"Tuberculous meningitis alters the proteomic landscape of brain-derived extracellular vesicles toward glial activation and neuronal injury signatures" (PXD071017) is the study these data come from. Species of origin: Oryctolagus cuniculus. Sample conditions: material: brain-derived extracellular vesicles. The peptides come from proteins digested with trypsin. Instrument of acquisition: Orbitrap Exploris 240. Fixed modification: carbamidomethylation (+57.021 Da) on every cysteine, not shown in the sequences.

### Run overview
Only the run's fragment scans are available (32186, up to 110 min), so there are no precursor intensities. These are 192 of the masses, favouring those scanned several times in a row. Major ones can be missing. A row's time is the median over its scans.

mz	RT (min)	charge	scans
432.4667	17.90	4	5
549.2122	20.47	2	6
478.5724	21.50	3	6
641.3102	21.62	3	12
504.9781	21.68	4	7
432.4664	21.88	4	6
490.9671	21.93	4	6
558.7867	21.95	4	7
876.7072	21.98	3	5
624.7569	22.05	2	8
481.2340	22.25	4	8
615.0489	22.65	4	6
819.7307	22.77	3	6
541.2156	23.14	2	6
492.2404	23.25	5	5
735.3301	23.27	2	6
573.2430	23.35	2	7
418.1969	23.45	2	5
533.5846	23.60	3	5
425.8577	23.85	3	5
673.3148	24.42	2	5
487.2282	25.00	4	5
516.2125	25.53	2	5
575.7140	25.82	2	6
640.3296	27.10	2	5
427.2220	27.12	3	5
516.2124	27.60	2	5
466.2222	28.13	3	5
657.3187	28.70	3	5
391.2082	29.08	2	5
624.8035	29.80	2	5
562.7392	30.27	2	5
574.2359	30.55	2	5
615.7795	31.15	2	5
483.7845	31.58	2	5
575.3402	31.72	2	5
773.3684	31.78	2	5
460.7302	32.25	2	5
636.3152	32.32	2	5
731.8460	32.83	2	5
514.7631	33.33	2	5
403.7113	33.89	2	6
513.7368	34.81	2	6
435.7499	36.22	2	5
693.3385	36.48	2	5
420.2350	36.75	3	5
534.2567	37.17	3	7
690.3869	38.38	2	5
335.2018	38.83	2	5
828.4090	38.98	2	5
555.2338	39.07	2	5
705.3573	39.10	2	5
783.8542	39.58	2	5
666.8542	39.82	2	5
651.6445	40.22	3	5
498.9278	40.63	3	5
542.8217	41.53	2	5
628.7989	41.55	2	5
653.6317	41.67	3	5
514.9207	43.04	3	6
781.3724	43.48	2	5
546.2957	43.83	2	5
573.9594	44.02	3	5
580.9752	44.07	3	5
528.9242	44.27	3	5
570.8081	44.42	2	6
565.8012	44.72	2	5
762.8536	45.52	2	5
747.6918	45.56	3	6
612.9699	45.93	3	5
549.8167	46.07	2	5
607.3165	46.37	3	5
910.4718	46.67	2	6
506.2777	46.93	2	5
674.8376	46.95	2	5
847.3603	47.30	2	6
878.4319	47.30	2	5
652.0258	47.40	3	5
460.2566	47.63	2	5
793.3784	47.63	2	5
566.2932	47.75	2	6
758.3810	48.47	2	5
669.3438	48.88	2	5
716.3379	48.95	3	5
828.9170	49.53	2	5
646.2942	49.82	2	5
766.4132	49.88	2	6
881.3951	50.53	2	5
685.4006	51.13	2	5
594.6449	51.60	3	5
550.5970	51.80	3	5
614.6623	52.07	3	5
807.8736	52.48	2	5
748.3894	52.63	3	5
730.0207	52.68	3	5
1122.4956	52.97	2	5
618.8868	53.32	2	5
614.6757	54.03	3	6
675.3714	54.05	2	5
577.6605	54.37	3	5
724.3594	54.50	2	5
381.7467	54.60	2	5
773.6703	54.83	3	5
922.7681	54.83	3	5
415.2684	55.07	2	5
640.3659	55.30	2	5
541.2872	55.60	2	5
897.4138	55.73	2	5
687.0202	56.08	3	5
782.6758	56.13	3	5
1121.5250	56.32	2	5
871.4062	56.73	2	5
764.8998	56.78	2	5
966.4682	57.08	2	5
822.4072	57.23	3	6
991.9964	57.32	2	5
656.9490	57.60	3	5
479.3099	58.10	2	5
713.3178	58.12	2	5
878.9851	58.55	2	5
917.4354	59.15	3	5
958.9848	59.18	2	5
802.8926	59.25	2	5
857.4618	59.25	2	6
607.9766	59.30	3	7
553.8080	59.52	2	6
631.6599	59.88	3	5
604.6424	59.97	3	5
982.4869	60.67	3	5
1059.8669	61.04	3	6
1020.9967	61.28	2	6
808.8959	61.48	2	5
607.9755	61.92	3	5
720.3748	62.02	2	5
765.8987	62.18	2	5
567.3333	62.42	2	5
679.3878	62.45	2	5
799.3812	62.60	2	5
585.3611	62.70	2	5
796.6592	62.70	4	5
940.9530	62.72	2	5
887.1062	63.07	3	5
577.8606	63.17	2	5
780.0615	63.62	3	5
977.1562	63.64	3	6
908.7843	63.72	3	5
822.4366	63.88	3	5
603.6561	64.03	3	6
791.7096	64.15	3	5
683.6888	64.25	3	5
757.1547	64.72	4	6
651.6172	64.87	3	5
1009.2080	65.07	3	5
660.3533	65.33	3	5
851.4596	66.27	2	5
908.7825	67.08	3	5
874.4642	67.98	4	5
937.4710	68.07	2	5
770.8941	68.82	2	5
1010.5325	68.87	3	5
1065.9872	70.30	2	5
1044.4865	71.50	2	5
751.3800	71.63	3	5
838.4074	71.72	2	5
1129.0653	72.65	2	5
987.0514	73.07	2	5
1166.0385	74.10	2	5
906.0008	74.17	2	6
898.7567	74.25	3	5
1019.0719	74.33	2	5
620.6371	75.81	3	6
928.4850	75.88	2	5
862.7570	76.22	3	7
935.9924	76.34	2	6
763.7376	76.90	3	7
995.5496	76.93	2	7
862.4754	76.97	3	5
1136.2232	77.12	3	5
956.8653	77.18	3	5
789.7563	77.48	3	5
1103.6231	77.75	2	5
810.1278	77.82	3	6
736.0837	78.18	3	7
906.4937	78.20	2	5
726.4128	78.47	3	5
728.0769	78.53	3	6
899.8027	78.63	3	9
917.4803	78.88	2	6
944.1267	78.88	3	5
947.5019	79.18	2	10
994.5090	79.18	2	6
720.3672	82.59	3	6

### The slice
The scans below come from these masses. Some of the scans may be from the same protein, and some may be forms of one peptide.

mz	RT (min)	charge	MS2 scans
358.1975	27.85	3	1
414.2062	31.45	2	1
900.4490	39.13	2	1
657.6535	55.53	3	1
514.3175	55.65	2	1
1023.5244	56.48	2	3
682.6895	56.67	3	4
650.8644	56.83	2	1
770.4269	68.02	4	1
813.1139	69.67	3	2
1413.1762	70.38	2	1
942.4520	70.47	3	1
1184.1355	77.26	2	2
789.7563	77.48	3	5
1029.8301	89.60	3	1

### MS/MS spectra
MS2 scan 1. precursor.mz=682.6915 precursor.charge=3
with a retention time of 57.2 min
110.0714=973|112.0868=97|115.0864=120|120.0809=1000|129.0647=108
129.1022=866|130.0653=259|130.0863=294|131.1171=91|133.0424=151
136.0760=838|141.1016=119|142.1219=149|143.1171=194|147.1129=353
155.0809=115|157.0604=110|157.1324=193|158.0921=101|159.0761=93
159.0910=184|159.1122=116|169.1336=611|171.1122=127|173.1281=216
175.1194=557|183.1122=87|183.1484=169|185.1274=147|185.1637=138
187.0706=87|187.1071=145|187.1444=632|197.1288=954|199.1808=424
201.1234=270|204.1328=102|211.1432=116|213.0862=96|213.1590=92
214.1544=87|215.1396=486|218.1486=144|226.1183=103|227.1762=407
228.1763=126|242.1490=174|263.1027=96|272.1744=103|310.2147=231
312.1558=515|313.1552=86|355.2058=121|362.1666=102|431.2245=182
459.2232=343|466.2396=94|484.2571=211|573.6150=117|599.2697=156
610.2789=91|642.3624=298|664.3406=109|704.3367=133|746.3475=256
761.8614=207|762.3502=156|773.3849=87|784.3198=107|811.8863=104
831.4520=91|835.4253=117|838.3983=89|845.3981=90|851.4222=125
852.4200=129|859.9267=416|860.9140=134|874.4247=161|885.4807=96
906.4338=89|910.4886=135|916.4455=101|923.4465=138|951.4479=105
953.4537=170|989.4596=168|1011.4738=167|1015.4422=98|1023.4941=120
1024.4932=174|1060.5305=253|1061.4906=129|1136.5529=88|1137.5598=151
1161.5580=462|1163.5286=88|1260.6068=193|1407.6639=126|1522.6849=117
Candidates:
1. ITLPVDFVTADKFDEHAK, probability 0.99
From: Phosphoglycerate kinase (LOC100348124, G1T7Z6)
Labelled peaks:
147.1129  y1+
218.1486  y2+
355.2058  y3+
484.2571  y4+
599.2697  y5+
746.3475  y6+
874.4247  y7+
989.4596  y8+
1161.5580  y10+
1260.6068  y11+
1407.6639  y12+
704.3367  y12++
1522.6849  y13+
761.8614  y13++
859.9267  y15++
573.6150  y15+++
916.4455  y16++
215.1396  b2+
129.1022  y1-H2O+
130.0863  y1-NH3+
201.1234  y2-NH3+
466.2396  y4-H2O+
851.4222  y15-NH3++
197.1288  b2-H2O+
310.2147  b3-H2O+
773.3849  b14-NH3++
906.4338  b16-NH3++
187.1444  a2+
312.1558  PVD internal
362.1666  VDF internal
459.2232  PVDF internal
110.0714  immonium H
120.0809  immonium F

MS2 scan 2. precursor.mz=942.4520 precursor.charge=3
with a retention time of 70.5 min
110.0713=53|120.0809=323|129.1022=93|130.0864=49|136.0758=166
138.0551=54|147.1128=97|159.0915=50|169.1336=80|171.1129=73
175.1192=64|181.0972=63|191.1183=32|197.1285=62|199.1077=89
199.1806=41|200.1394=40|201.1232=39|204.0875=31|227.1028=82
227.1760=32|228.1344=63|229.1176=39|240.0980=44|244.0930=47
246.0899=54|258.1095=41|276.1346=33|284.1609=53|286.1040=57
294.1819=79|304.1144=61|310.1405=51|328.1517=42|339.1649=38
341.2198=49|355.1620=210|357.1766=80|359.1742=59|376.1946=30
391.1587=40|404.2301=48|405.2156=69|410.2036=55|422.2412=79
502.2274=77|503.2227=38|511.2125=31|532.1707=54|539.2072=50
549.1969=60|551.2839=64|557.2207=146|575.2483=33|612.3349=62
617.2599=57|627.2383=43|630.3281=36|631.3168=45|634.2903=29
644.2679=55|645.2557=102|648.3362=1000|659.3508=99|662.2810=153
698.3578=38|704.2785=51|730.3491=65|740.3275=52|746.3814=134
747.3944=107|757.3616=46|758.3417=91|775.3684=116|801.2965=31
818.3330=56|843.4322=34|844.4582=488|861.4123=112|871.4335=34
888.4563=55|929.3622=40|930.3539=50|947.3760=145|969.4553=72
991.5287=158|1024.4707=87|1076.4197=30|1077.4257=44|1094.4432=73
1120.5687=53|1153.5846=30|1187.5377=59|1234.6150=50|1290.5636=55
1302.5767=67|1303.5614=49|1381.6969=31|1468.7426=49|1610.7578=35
Candidates:
1. SSEMNILIPTEGGDFNEFPVPEQFK, probability 0.99
From: Adenylyl cyclase-associated protein (CAP1, G1T432)
Labelled peaks:
147.1128  y1+
294.1819  y2+
422.2412  y3+
551.2839  y4+
648.3362  y5+
844.4582  y7+
991.5287  y8+
1120.5687  y9+
1234.6150  y10+
1610.7578  y14+
969.4553  y17++
304.1144  b3+
549.1969  b5+
662.2810  b6+
775.3684  b7+
888.4563  b8+
129.1022  y1-H2O+
130.0864  y1-NH3+
404.2301  y3-H2O+
405.2156  y3-NH3+
630.3281  y5-H2O+
631.3168  y5-NH3+
286.1040  b3-H2O+
532.1707  b5-NH3+
644.2679  b6-H2O+
645.2557  b6-NH3+
757.3616  b7-H2O+
758.3417  b7-NH3+
871.4335  b8-NH3+
634.2903  a6+
169.1336  PV-CO internal
171.1129  PT-CO internal
181.0972  PT-H2O internal
197.1285  PV internal
199.1077  PT internal
199.1806  IL-CO internal
200.1394  NI-CO internal
227.1028  PE internal
227.1760  IL internal
228.1344  NI internal
240.0980  EQ-H2O internal
244.0930  NE internal
246.0899  MN internal
258.1095  EQ internal
276.1346  QF internal
310.1405  PTE-H2O internal
328.1517  PTE internal
341.2198  NIL internal
355.1620  PEQ internal
359.1742  MNI internal
502.2274  PEQF internal
557.2207  PTEGGD internal
120.0809  immonium F

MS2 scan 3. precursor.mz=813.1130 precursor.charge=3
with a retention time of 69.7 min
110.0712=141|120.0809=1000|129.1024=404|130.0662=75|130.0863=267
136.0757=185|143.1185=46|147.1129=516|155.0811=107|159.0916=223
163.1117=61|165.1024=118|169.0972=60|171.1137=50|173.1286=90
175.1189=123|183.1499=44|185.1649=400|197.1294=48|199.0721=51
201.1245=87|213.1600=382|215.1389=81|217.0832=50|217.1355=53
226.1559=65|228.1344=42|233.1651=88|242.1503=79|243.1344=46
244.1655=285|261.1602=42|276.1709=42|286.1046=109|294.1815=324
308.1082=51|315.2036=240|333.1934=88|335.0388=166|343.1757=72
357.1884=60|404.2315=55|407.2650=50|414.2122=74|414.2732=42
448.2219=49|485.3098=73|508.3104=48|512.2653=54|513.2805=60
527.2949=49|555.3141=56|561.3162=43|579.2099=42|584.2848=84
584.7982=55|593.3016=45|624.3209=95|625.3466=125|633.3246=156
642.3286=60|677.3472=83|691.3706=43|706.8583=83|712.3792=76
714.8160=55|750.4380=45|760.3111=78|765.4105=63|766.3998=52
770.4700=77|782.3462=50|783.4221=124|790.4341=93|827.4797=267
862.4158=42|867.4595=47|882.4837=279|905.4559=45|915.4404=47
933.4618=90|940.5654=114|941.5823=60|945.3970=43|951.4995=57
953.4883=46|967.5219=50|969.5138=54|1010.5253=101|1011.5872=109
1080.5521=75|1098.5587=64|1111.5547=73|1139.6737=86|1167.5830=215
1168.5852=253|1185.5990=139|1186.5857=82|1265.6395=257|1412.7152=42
Candidates:
1. LFNHLSAVSESIQALGWVAVAPK, probability 0.99
From: Adenylyl cyclase-associated protein (CAP1, G1T432)
Labelled peaks:
147.1129  y1+
244.1655  y2+
315.2036  y3+
414.2732  y4+
485.3098  y5+
827.4797  y8+
940.5654  y9+
1011.5872  y10+
1139.6737  y11+
261.1602  b2+
512.2653  b4+
625.3466  b5+
712.3792  b6+
783.4221  b7+
882.4837  b8+
969.5138  b9+
1098.5587  b10+
1185.5990  b11+
593.3016  b11++
129.1024  y1-H2O+
130.0863  y1-NH3+
226.1559  y2-H2O+
357.1884  b3-H2O+
765.4105  b7-H2O+
766.3998  b7-NH3+
951.4995  b9-H2O+
1080.5521  b10-H2O+
1167.5830  b11-H2O+
233.1651  a2+
143.1185  AV-CO internal
169.0972  AP internal
171.1137  AV internal
173.1286  LS-CO internal
199.0721  SE-H2O internal
201.1245  LS internal
217.0832  SE internal
242.1503  IQ internal
343.1757  GWV internal
414.2122  GWVA internal
110.0712  immonium H
120.0809  immonium F
159.0916  immonium W
1168.5852  b11-H2O+ 13C

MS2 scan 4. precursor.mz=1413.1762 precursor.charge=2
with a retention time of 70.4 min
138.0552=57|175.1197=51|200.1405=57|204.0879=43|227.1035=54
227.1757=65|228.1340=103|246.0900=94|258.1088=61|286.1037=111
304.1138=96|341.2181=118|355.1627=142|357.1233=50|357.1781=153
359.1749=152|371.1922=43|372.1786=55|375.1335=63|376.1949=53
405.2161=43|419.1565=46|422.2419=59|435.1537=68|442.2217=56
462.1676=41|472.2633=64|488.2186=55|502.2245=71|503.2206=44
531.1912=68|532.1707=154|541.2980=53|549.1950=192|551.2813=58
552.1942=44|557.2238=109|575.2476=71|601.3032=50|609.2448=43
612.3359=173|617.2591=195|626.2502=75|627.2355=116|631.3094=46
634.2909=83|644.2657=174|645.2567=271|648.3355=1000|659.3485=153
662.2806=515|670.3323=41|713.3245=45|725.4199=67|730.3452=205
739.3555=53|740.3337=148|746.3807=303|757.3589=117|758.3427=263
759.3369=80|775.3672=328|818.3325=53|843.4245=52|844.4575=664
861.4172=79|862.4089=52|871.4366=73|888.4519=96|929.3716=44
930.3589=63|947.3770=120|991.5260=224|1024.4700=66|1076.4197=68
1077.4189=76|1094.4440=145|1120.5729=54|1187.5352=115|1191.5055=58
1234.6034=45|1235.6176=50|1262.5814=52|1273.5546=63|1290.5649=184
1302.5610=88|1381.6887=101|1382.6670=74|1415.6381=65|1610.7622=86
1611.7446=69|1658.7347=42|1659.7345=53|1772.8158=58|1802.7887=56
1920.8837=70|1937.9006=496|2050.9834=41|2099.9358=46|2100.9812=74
Same neutral mass as scan 2, in a different charge state and at about the same time. The peaks in common include that scan's y3+, y4+, y5+, y7+, y8+, y9+, y10+ and y14+.
Candidates:
1. SSEMNILIPTEGGDFNEFPVPEQFK, probability 0.99
From: Adenylyl cyclase-associated protein (CAP1, G1T432)
Labelled peaks:
422.2419  y3+
551.2813  y4+
648.3355  y5+
844.4575  y7+
991.5260  y8+
1120.5729  y9+
1234.6034  y10+
1381.6887  y11+
1610.7622  y14+
1937.9006  y17+
2050.9834  y18+
304.1138  b3+
435.1537  b4+
549.1950  b5+
662.2806  b6+
775.3672  b7+
888.4519  b8+
405.2161  y3-NH3+
631.3094  y5-NH3+
740.3337  y12-NH3++
1920.8837  y17-NH3+
286.1037  b3-H2O+
531.1912  b5-H2O+
532.1707  b5-NH3+
644.2657  b6-H2O+
645.2567  b6-NH3+
757.3589  b7-H2O+
758.3427  b7-NH3+
871.4366  b8-NH3+
634.2909  a6+
200.1405  NI-CO internal
227.1035  PE internal
227.1757  IL internal
228.1340  NI internal
246.0900  MN internal
258.1088  EQ internal
341.2181  NIL internal
355.1627  PEQ internal
357.1233  EMN-H2O internal
359.1749  MNI internal
375.1335  EMN internal
462.1676  SEMN internal
472.2633  MNIL internal
488.2186  EMNI internal
557.2238  PTEGGD internal
1235.6176  y10+ 13C

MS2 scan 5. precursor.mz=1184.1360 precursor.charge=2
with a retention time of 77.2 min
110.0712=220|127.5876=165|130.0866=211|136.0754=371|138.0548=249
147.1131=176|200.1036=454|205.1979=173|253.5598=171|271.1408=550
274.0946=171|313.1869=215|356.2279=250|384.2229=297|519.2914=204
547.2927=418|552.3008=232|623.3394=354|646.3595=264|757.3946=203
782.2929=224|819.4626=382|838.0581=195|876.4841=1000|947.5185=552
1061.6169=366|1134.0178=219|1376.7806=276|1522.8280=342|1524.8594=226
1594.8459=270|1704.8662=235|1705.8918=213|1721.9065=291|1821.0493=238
Candidates:
1. AGAALYVQAFDSLLAGPVAEYLK, probability 0.99
From: Adenylyl cyclase-associated protein (CAP1, G1T432)
Labelled peaks:
147.1131  y1+
552.3008  y4+
623.3394  y5+
819.4626  y7+
876.4841  y8+
947.5185  y9+
1522.8280  y14+
1721.9065  y16+
200.1036  b3+
271.1408  b4+
384.2229  b5+
547.2927  b6+
646.3595  b7+
130.0866  y1-NH3+
1704.8662  y16-NH3+
757.3946  b8-NH3+
356.2279  a5+
519.2914  a6+
313.1869  GAAL internal
136.0754  immonium Y

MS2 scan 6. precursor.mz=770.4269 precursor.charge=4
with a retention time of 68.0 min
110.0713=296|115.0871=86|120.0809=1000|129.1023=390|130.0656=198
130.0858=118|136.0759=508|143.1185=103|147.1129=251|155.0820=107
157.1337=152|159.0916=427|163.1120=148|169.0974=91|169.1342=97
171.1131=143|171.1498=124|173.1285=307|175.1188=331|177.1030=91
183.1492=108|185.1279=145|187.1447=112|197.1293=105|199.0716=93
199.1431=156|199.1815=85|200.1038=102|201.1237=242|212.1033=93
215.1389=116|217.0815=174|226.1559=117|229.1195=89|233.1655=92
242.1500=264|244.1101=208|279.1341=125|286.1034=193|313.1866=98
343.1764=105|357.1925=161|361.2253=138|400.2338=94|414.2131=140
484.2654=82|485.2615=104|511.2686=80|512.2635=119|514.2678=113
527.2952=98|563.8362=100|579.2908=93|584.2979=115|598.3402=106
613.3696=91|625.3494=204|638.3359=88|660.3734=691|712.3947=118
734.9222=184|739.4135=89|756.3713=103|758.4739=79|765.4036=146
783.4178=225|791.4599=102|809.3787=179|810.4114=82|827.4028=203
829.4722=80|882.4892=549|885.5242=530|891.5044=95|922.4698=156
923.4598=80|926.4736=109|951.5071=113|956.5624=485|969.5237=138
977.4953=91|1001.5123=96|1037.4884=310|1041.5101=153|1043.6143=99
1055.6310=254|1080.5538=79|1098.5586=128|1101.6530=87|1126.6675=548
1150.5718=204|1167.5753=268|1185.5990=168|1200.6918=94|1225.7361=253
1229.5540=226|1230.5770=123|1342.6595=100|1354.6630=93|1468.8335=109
Against scan 3, the neutral mass is about 641.36 Da heavier. Shared peaks include scan 3's b4+, b5+, b7+, b8+, b9+, b10+, b11+ and y1+. Shifted by that mass: that scan's y2+ to 885.5242 (y8+ here), y3+ to 956.5624 (y9+ here), y4+ to 1055.6310 (y10+ here), y5+ to 1126.6675 (y11+ here), y8+ to 1468.8335 (y14+ here).
Candidates:
1. LFNHLSAVSESIQALGWVAVAPKPGPYVK, probability 0.99
From: Adenylyl cyclase-associated protein (CAP1, G1T432)
Labelled peaks:
147.1129  y1+
660.3734  y6+
885.5242  y8+
956.5624  y9+
1055.6310  y10+
1126.6675  y11+
563.8362  y11++
1225.7361  y12+
613.3696  y12++
1468.8335  y14+
734.9222  y14++
791.4599  y15++
512.2635  b4+
625.3494  b5+
783.4178  b7+
882.4892  b8+
969.5237  b9+
485.2615  b9++
1098.5586  b10+
1185.5990  b11+
129.1023  y1-H2O+
130.0858  y1-NH3+
357.1925  b3-H2O+
765.4036  b7-H2O+
951.5071  b9-H2O+
1080.5538  b10-H2O+
1167.5753  b11-H2O+
584.2979  b11-H2O++
233.1655  a2+
484.2654  a4+
143.1185  AV-CO internal
155.0820  PG internal
157.1337  AL-CO internal
169.0974  AP internal
171.1131  AV internal
173.1285  LS-CO internal
185.1279  AL internal
199.0716  SE-H2O internal
200.1038  QA internal
201.1237  LS internal
217.0815  SE internal
226.1559  PK internal
242.1500  IQ internal
244.1101  GW internal
313.1866  IQA internal
343.1764  GWV internal
414.2131  GWVA internal
514.2678  PGPYV internal
110.0713  immonium H
120.0809  immonium F
136.0759  immonium Y
159.0916  immonium W
Probable second peptide in the scan: VVIGMDVAASEFFR (2+, m/z 770.89): y1+ 175.1188, b2+ 199.1431, y6+ 756.3713, y7+ 827.4028, y8+ 926.4736, y9+ 1041.5101, y12+ 1342.6595

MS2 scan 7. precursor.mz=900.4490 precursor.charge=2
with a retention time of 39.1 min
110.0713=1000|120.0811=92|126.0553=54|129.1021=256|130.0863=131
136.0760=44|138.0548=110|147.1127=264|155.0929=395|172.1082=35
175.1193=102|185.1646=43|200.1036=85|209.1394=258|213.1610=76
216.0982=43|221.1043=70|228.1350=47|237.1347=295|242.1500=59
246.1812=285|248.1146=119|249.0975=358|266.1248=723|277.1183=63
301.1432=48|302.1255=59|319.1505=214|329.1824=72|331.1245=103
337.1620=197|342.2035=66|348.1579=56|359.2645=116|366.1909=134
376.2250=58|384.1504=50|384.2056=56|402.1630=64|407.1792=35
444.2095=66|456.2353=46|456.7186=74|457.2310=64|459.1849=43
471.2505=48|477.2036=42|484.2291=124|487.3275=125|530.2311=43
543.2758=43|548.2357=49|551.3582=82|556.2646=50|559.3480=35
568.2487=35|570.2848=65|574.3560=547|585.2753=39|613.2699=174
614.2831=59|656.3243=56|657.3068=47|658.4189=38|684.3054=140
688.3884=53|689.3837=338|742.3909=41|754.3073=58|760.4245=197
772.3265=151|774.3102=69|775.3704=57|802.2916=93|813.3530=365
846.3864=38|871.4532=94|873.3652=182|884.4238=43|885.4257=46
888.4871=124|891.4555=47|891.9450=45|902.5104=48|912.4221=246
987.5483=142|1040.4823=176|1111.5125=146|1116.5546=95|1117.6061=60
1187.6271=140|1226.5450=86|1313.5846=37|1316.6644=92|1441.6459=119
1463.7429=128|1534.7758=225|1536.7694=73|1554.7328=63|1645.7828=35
Candidates: no peptide assigned

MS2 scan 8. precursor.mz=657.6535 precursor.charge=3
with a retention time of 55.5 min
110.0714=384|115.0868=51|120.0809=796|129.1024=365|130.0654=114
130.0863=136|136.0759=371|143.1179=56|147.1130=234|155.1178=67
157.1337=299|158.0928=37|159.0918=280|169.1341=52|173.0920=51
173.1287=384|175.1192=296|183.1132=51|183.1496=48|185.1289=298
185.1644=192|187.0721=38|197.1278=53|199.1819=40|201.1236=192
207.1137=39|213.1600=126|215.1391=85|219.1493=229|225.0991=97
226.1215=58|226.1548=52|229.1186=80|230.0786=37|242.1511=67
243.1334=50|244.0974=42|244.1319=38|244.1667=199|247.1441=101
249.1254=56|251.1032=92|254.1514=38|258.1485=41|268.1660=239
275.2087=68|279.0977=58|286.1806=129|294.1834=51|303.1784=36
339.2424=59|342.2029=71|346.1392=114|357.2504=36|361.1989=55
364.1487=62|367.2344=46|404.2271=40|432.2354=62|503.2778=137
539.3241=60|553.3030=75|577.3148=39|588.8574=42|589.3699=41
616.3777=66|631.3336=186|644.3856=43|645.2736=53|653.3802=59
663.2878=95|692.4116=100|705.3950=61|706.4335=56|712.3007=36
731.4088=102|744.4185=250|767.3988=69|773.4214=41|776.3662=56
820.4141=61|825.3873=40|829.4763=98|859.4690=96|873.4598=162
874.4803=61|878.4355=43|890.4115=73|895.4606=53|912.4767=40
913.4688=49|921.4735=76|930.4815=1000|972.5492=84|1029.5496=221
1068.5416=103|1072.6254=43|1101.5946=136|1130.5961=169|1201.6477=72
Candidates:
1. HSFFSGINWQDVYDKK, probability 0.99
From: non-specific serine/threonine protein kinase (AKT3, A0A5F9D4W9)
Labelled peaks:
147.1130  y1+
275.2087  y2+
553.3030  y4+
767.3988  y6+
895.4606  y7+
225.0991  b2+
663.2878  b6+
776.3662  b7+
890.4115  b8+
129.1024  y1-H2O+
130.0863  y1-NH3+
878.4355  y7-NH3+
645.2736  b6-H2O+
110.0714  immonium H
120.0809  immonium F
136.0759  immonium Y
159.0918  immonium W
Probable second peptide in the scan: LATVGELQAAWR (2+, m/z 657.86): y1+ 175.1192, b2+ 185.1289, y2+ 361.1989, y3+ 432.2354, y4+ 503.2778, y5+ 631.3336, y6+ 744.4185, y7+ 873.4598, y8+ 930.4815, y9+ 1029.5496, y10+ 1130.5961

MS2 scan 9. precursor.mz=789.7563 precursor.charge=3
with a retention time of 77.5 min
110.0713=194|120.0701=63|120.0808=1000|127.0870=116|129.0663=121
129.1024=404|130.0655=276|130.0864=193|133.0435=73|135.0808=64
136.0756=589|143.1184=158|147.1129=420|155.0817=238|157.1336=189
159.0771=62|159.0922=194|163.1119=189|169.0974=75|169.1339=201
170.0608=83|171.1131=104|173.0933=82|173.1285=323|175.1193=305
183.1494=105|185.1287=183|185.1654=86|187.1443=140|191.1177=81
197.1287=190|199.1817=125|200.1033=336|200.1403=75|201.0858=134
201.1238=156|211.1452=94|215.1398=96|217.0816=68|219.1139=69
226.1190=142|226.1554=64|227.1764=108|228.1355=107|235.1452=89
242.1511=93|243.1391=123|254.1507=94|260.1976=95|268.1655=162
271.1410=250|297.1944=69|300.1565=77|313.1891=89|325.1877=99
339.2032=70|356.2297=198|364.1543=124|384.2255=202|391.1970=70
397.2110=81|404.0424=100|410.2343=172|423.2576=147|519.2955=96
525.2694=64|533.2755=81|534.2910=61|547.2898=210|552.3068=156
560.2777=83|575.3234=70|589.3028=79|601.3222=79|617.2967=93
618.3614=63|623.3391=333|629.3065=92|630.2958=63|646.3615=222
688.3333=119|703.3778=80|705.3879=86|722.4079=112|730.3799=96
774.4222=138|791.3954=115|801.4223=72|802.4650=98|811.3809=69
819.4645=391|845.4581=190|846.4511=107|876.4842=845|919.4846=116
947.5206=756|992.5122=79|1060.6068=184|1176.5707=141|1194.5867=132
The same neutral mass as scan 5, in a different charge state and at about the same time. Shared peaks include scan 5's b6+, b7+, y1+, y4+, y5+, y7+, y8+ and y9+.
Candidates:
1. AGAALYVQAFDSLLAGPVAEYLK, probability 0.99
From: Adenylyl cyclase-associated protein (CAP1, G1T432)
Labelled peaks:
147.1129  y1+
260.1976  y2+
423.2576  y3+
552.3068  y4+
623.3391  y5+
722.4079  y6+
819.4645  y7+
410.2343  y7++
876.4842  y8+
947.5206  y9+
1060.6068  y10+
129.0663  b2+
200.1033  b3+
271.1410  b4+
384.2255  b5+
547.2898  b6+
646.3615  b7+
774.4222  b8+
845.4581  b9+
992.5122  b10+
1194.5867  b12+
129.1024  y1-H2O+
130.0864  y1-NH3+
534.2910  y4-H2O+
705.3879  y6-NH3+
1176.5707  b12-H2O+
356.2297  a5+
519.2955  a6+
618.3614  a7+
127.0870  GP-CO internal
143.1184  VA-CO internal
155.0817  GP internal
157.1336  AL-CO internal
169.1339  PV-CO internal
171.1131  VA internal
173.0933  AE-CO internal
173.1285  SL-CO internal
185.1287  AL internal
191.1177  AF-CO internal
197.1287  PV internal
199.1817  LL-CO internal
200.1403  VQ-CO internal
201.0858  AE internal
201.1238  SL internal
219.1139  AF internal
226.1190  AGP internal
227.1764  LL internal
228.1355  VQ internal
242.1511  LAG internal
254.1507  GPV internal
268.1655  PVA internal
300.1565  VAE internal
313.1891  GAAL internal
325.1877  AGPV internal
339.2032  LAGP internal
364.1543  AEY internal
391.1970  YVQ internal
397.2110  PVAE internal
120.0808  immonium F
136.0756  immonium Y

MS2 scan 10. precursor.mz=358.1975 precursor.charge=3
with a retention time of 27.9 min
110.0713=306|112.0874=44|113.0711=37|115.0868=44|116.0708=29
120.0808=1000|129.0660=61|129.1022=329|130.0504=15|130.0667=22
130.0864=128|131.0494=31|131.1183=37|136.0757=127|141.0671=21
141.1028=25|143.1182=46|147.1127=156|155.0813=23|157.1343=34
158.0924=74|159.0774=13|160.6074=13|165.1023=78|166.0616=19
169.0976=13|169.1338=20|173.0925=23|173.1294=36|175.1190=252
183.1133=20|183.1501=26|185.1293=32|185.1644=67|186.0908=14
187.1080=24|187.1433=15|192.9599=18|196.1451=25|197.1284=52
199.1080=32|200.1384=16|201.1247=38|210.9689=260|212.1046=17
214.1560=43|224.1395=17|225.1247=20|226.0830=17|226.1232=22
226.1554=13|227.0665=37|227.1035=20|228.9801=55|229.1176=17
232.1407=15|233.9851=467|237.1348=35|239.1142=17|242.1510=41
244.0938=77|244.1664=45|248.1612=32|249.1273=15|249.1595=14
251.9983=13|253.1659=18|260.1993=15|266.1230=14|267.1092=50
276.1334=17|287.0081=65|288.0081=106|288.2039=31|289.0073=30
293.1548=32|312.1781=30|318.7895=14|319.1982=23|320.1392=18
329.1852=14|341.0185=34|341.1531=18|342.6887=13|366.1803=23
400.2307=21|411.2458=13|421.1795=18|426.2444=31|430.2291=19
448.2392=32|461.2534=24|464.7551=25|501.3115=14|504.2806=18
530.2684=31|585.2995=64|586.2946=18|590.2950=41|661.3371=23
Candidates:
1. FQIVHEATK, probability 0.99
From: Glucosidase alpha, neutral C (GANC, G1T0T2)
Labelled peaks:
147.1127  y1+
248.1612  y2+
319.1982  y3+
448.2392  y4+
585.2995  y5+
293.1548  y5++
342.6887  y6++
276.1334  b2+
129.1022  y1-H2O+
130.0864  y1-NH3+
116.0708  y2-NH3++
430.2291  y4-H2O+
366.1803  VHE internal
110.0713  immonium H
120.0808  immonium F

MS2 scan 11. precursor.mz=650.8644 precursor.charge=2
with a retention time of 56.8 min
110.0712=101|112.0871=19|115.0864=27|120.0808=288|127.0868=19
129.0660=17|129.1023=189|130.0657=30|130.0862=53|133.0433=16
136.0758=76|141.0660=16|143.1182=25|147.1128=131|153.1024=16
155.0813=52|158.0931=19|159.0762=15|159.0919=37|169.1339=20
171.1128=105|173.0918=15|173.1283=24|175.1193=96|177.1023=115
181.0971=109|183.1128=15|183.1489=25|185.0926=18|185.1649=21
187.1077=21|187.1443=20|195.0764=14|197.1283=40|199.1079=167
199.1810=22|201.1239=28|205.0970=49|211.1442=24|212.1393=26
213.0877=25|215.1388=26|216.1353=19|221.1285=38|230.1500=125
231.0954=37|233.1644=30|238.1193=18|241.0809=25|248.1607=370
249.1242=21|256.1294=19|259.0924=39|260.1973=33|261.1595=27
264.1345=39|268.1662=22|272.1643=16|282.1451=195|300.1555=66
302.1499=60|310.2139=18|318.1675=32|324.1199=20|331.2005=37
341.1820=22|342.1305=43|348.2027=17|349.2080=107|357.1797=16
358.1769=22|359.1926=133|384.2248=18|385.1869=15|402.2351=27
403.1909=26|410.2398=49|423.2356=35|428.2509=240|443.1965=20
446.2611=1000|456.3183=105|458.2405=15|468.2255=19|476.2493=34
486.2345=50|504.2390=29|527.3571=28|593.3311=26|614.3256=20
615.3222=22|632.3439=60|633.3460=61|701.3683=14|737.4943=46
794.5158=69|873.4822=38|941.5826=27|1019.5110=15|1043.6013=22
Candidates:
1. EETFGPLAPVIK, probability 0.99
From: Succinate-semialdehyde dehydrogenase (ALDH5A1, G1SIY9)
Labelled peaks:
147.1128  y1+
260.1973  y2+
456.3183  y4+
527.3571  y5+
737.4943  y7+
794.5158  y8+
941.5826  y9+
259.0924  b2+
129.1023  y1-H2O+
130.0862  y1-NH3+
241.0809  b2-H2O+
342.1305  b3-H2O+
231.0954  a2+
120.0808  immonium F

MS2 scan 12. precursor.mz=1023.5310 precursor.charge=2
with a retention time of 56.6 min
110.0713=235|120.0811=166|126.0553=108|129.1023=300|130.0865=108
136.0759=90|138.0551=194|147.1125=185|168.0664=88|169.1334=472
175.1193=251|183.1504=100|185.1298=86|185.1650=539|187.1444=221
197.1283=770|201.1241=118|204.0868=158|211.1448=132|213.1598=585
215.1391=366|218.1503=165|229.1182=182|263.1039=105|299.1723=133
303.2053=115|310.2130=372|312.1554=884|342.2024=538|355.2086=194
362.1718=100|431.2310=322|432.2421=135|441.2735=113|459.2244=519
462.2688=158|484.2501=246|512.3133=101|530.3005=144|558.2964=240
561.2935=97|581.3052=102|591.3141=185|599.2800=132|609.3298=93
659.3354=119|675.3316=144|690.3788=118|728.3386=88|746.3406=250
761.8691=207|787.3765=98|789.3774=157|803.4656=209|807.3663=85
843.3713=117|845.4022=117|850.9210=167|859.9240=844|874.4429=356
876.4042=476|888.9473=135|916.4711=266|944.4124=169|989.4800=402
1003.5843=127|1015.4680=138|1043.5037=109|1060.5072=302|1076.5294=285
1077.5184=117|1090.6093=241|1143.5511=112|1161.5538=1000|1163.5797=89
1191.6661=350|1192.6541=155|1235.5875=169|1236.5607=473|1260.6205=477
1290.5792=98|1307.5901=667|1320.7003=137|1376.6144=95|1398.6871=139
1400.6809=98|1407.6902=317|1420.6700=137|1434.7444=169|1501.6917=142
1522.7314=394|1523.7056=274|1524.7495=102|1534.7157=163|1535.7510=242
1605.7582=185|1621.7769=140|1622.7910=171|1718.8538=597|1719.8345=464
The same neutral mass as scan 1, in a different charge state. Shared peaks include scan 1's y6+, y7+, y8+, y10+, y11+, y12+, y13++ and y15++.
Candidates:
1. ITLPVDFVTADKFDEHAK, probability 0.99
From: Phosphoglycerate kinase (LOC100348124, G1T7Z6)
Labelled peaks:
147.1125  y1+
218.1503  y2+
355.2086  y3+
484.2501  y4+
599.2800  y5+
746.3406  y6+
874.4429  y7+
989.4800  y8+
1060.5072  y9+
1161.5538  y10+
1260.6205  y11+
1407.6902  y12+
1522.7314  y13+
761.8691  y13++
1621.7769  y14+
1718.8538  y15+
859.9240  y15++
916.4711  y16++
215.1391  b2+
129.1023  y1-H2O+
130.0865  y1-NH3+
201.1241  y2-NH3+
728.3386  y6-H2O+
1143.5511  y10-H2O+
850.9210  y15-H2O++
197.1283  b2-H2O+
310.2130  b3-H2O+
187.1444  a2+
312.1554  PVD internal
362.1718  VDF internal
459.2244  PVDF internal
558.2964  PVDFV internal
110.0713  immonium H
120.0811  immonium F
1622.7910  y14+ 13C

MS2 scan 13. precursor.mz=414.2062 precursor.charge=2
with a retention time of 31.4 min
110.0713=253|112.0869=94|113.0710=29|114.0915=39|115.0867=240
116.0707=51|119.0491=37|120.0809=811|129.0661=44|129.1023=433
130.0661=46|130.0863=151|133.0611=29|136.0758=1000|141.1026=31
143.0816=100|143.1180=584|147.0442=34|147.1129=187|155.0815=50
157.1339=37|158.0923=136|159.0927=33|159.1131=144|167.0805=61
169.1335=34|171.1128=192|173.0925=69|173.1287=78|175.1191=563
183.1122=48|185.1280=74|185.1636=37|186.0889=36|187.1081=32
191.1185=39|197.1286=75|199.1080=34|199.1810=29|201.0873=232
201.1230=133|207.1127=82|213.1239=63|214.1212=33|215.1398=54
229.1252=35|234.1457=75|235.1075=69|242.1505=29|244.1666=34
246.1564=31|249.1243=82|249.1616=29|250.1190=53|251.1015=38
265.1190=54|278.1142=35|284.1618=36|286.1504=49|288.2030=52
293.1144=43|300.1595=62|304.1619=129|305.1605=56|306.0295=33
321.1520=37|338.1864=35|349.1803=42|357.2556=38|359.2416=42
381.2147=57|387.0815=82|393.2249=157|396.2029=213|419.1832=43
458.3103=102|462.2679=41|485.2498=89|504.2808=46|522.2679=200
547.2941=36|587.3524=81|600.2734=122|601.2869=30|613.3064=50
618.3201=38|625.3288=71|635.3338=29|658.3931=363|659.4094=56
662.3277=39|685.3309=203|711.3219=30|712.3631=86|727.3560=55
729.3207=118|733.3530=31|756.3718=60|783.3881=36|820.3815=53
Candidates:
1. AAYEAFR, probability 0.99
From: Succinate-semialdehyde dehydrogenase (ALDH5A1, G1SIY9)
Labelled peaks:
175.1191  y1+
393.2249  y3+
522.2679  y4+
685.3309  y5+
756.3718  y6+
143.0816  b2+
158.0923  y1-NH3+
305.1605  y2-NH3+
115.0867  a2+
112.0869  immonium R-NH3
120.0809  immonium F
136.0758  immonium Y

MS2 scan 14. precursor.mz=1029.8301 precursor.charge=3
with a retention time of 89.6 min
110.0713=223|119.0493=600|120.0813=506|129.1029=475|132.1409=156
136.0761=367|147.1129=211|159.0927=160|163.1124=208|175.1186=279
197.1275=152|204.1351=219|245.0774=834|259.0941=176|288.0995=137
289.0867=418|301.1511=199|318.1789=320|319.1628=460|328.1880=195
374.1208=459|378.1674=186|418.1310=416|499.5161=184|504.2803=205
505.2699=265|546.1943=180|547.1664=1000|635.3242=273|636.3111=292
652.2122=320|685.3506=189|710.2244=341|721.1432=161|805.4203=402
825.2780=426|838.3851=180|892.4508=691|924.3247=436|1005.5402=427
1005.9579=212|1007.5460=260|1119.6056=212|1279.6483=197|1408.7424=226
Candidates: none found

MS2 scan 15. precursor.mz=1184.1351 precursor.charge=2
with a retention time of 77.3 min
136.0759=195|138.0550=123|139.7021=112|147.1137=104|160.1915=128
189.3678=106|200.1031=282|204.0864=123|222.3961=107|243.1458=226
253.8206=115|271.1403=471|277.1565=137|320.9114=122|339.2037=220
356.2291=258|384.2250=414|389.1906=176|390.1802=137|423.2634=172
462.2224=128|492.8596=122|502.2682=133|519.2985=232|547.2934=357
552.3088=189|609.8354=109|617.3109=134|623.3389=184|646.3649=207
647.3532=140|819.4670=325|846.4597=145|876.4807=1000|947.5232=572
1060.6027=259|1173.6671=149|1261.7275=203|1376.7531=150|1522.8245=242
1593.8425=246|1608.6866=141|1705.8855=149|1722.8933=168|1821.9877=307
Same precursor as scan 5 and at about the same time. The peaks in common include that scan's b7+, y1+, y4+, y5+, y7+, y8+, y9+ and y14+.
Candidates:
1. AGAALYVQAFDSLLAGPVAEYLK, probability 0.99
From: Adenylyl cyclase-associated protein (CAP1, G1T432)
Labelled peaks:
147.1137  y1+
423.2634  y3+
552.3088  y4+
623.3389  y5+
819.4670  y7+
876.4807  y8+
947.5232  y9+
1060.6027  y10+
1173.6671  y11+
1522.8245  y14+
1593.8425  y15+
200.1031  b3+
271.1403  b4+
384.2250  b5+
547.2934  b6+
646.3649  b7+
243.1458  a4+
356.2291  a5+
277.1565  LY internal
339.2037  LAGP internal
136.0759  immonium Y

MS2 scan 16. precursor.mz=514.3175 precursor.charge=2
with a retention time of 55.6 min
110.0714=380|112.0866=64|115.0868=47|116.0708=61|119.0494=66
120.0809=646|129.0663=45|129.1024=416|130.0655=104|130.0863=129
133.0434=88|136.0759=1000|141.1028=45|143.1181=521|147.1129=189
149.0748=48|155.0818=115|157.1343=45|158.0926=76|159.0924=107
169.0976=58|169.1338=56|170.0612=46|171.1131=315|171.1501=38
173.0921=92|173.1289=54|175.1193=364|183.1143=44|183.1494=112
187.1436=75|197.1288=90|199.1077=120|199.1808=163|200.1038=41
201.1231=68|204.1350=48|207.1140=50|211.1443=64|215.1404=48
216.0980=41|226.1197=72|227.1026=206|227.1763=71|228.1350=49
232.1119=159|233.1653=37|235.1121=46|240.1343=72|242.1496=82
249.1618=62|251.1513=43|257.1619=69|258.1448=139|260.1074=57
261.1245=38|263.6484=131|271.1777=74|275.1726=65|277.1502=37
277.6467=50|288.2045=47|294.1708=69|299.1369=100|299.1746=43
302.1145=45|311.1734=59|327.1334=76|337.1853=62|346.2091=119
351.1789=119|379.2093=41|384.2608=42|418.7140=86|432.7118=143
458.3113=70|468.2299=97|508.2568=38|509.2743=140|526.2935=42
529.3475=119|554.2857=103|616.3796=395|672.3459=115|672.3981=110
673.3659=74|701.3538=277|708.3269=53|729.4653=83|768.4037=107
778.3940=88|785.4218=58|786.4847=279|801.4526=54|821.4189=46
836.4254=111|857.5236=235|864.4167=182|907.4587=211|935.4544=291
Candidates:
1. GLAGLSAGLLR, probability 0.99
From: Succinate-semialdehyde dehydrogenase (ALDH5A1, G1SIY9)
Labelled peaks:
175.1193  y1+
288.2045  y2+
458.3113  y4+
529.3475  y5+
616.3796  y6+
729.4653  y7+
786.4847  y8+
857.5236  y9+
171.1131  b2+
242.1496  b3+
299.1746  b4+
158.0926  y1-NH3+
271.1777  y2-NH3+
384.2608  y3-NH3+
143.1181  a2+
216.0980  SAG internal
240.1343  GLS-H2O internal
258.1448  GLS internal
112.0866  immonium R-NH3

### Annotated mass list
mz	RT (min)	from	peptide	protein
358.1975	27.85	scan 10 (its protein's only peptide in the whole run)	FQIVHEATK	GANC (rests on one peptide)
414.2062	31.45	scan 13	AAYEAFR	ALDH5A1
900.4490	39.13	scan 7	no label	-
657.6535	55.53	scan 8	HSFFSGINWQDVYDKK	AKT3
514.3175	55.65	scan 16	GLAGLSAGLLR	ALDH5A1
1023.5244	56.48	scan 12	ITLPVDFVTADKFDEHAK	Phosphoglycerate kinase (G1T7Z6)
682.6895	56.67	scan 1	ITLPVDFVTADKFDEHAK	Phosphoglycerate kinase (G1T7Z6)
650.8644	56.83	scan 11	EETFGPLAPVIK	ALDH5A1
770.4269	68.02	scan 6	LFNHLSAVSESIQALGWVAVAPKPGPYVK	CAP1
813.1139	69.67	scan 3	LFNHLSAVSESIQALGWVAVAPK	CAP1
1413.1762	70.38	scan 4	SSEMNILIPTEGGDFNEFPVPEQFK	CAP1
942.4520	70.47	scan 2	SSEMNILIPTEGGDFNEFPVPEQFK	CAP1
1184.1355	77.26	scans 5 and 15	AGAALYVQAFDSLLAGPVAEYLK	CAP1
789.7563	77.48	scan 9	AGAALYVQAFDSLLAGPVAEYLK	CAP1
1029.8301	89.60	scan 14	no label	-

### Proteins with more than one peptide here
- Scans 2, 3, 4, 5, 6, 9 and 15: 4 peptides of Adenylyl cyclase-associated protein (CAP1, G1T432). These scans cover residues 38-60, 127-155 and 434-458 of its 475 residues.
- Scans 11, 13 and 16: 3 peptides of Succinate-semialdehyde dehydrogenase (ALDH5A1, G1SIY9). These scans cover residues 37-47, 91-97 and 424-435 of its 522 residues.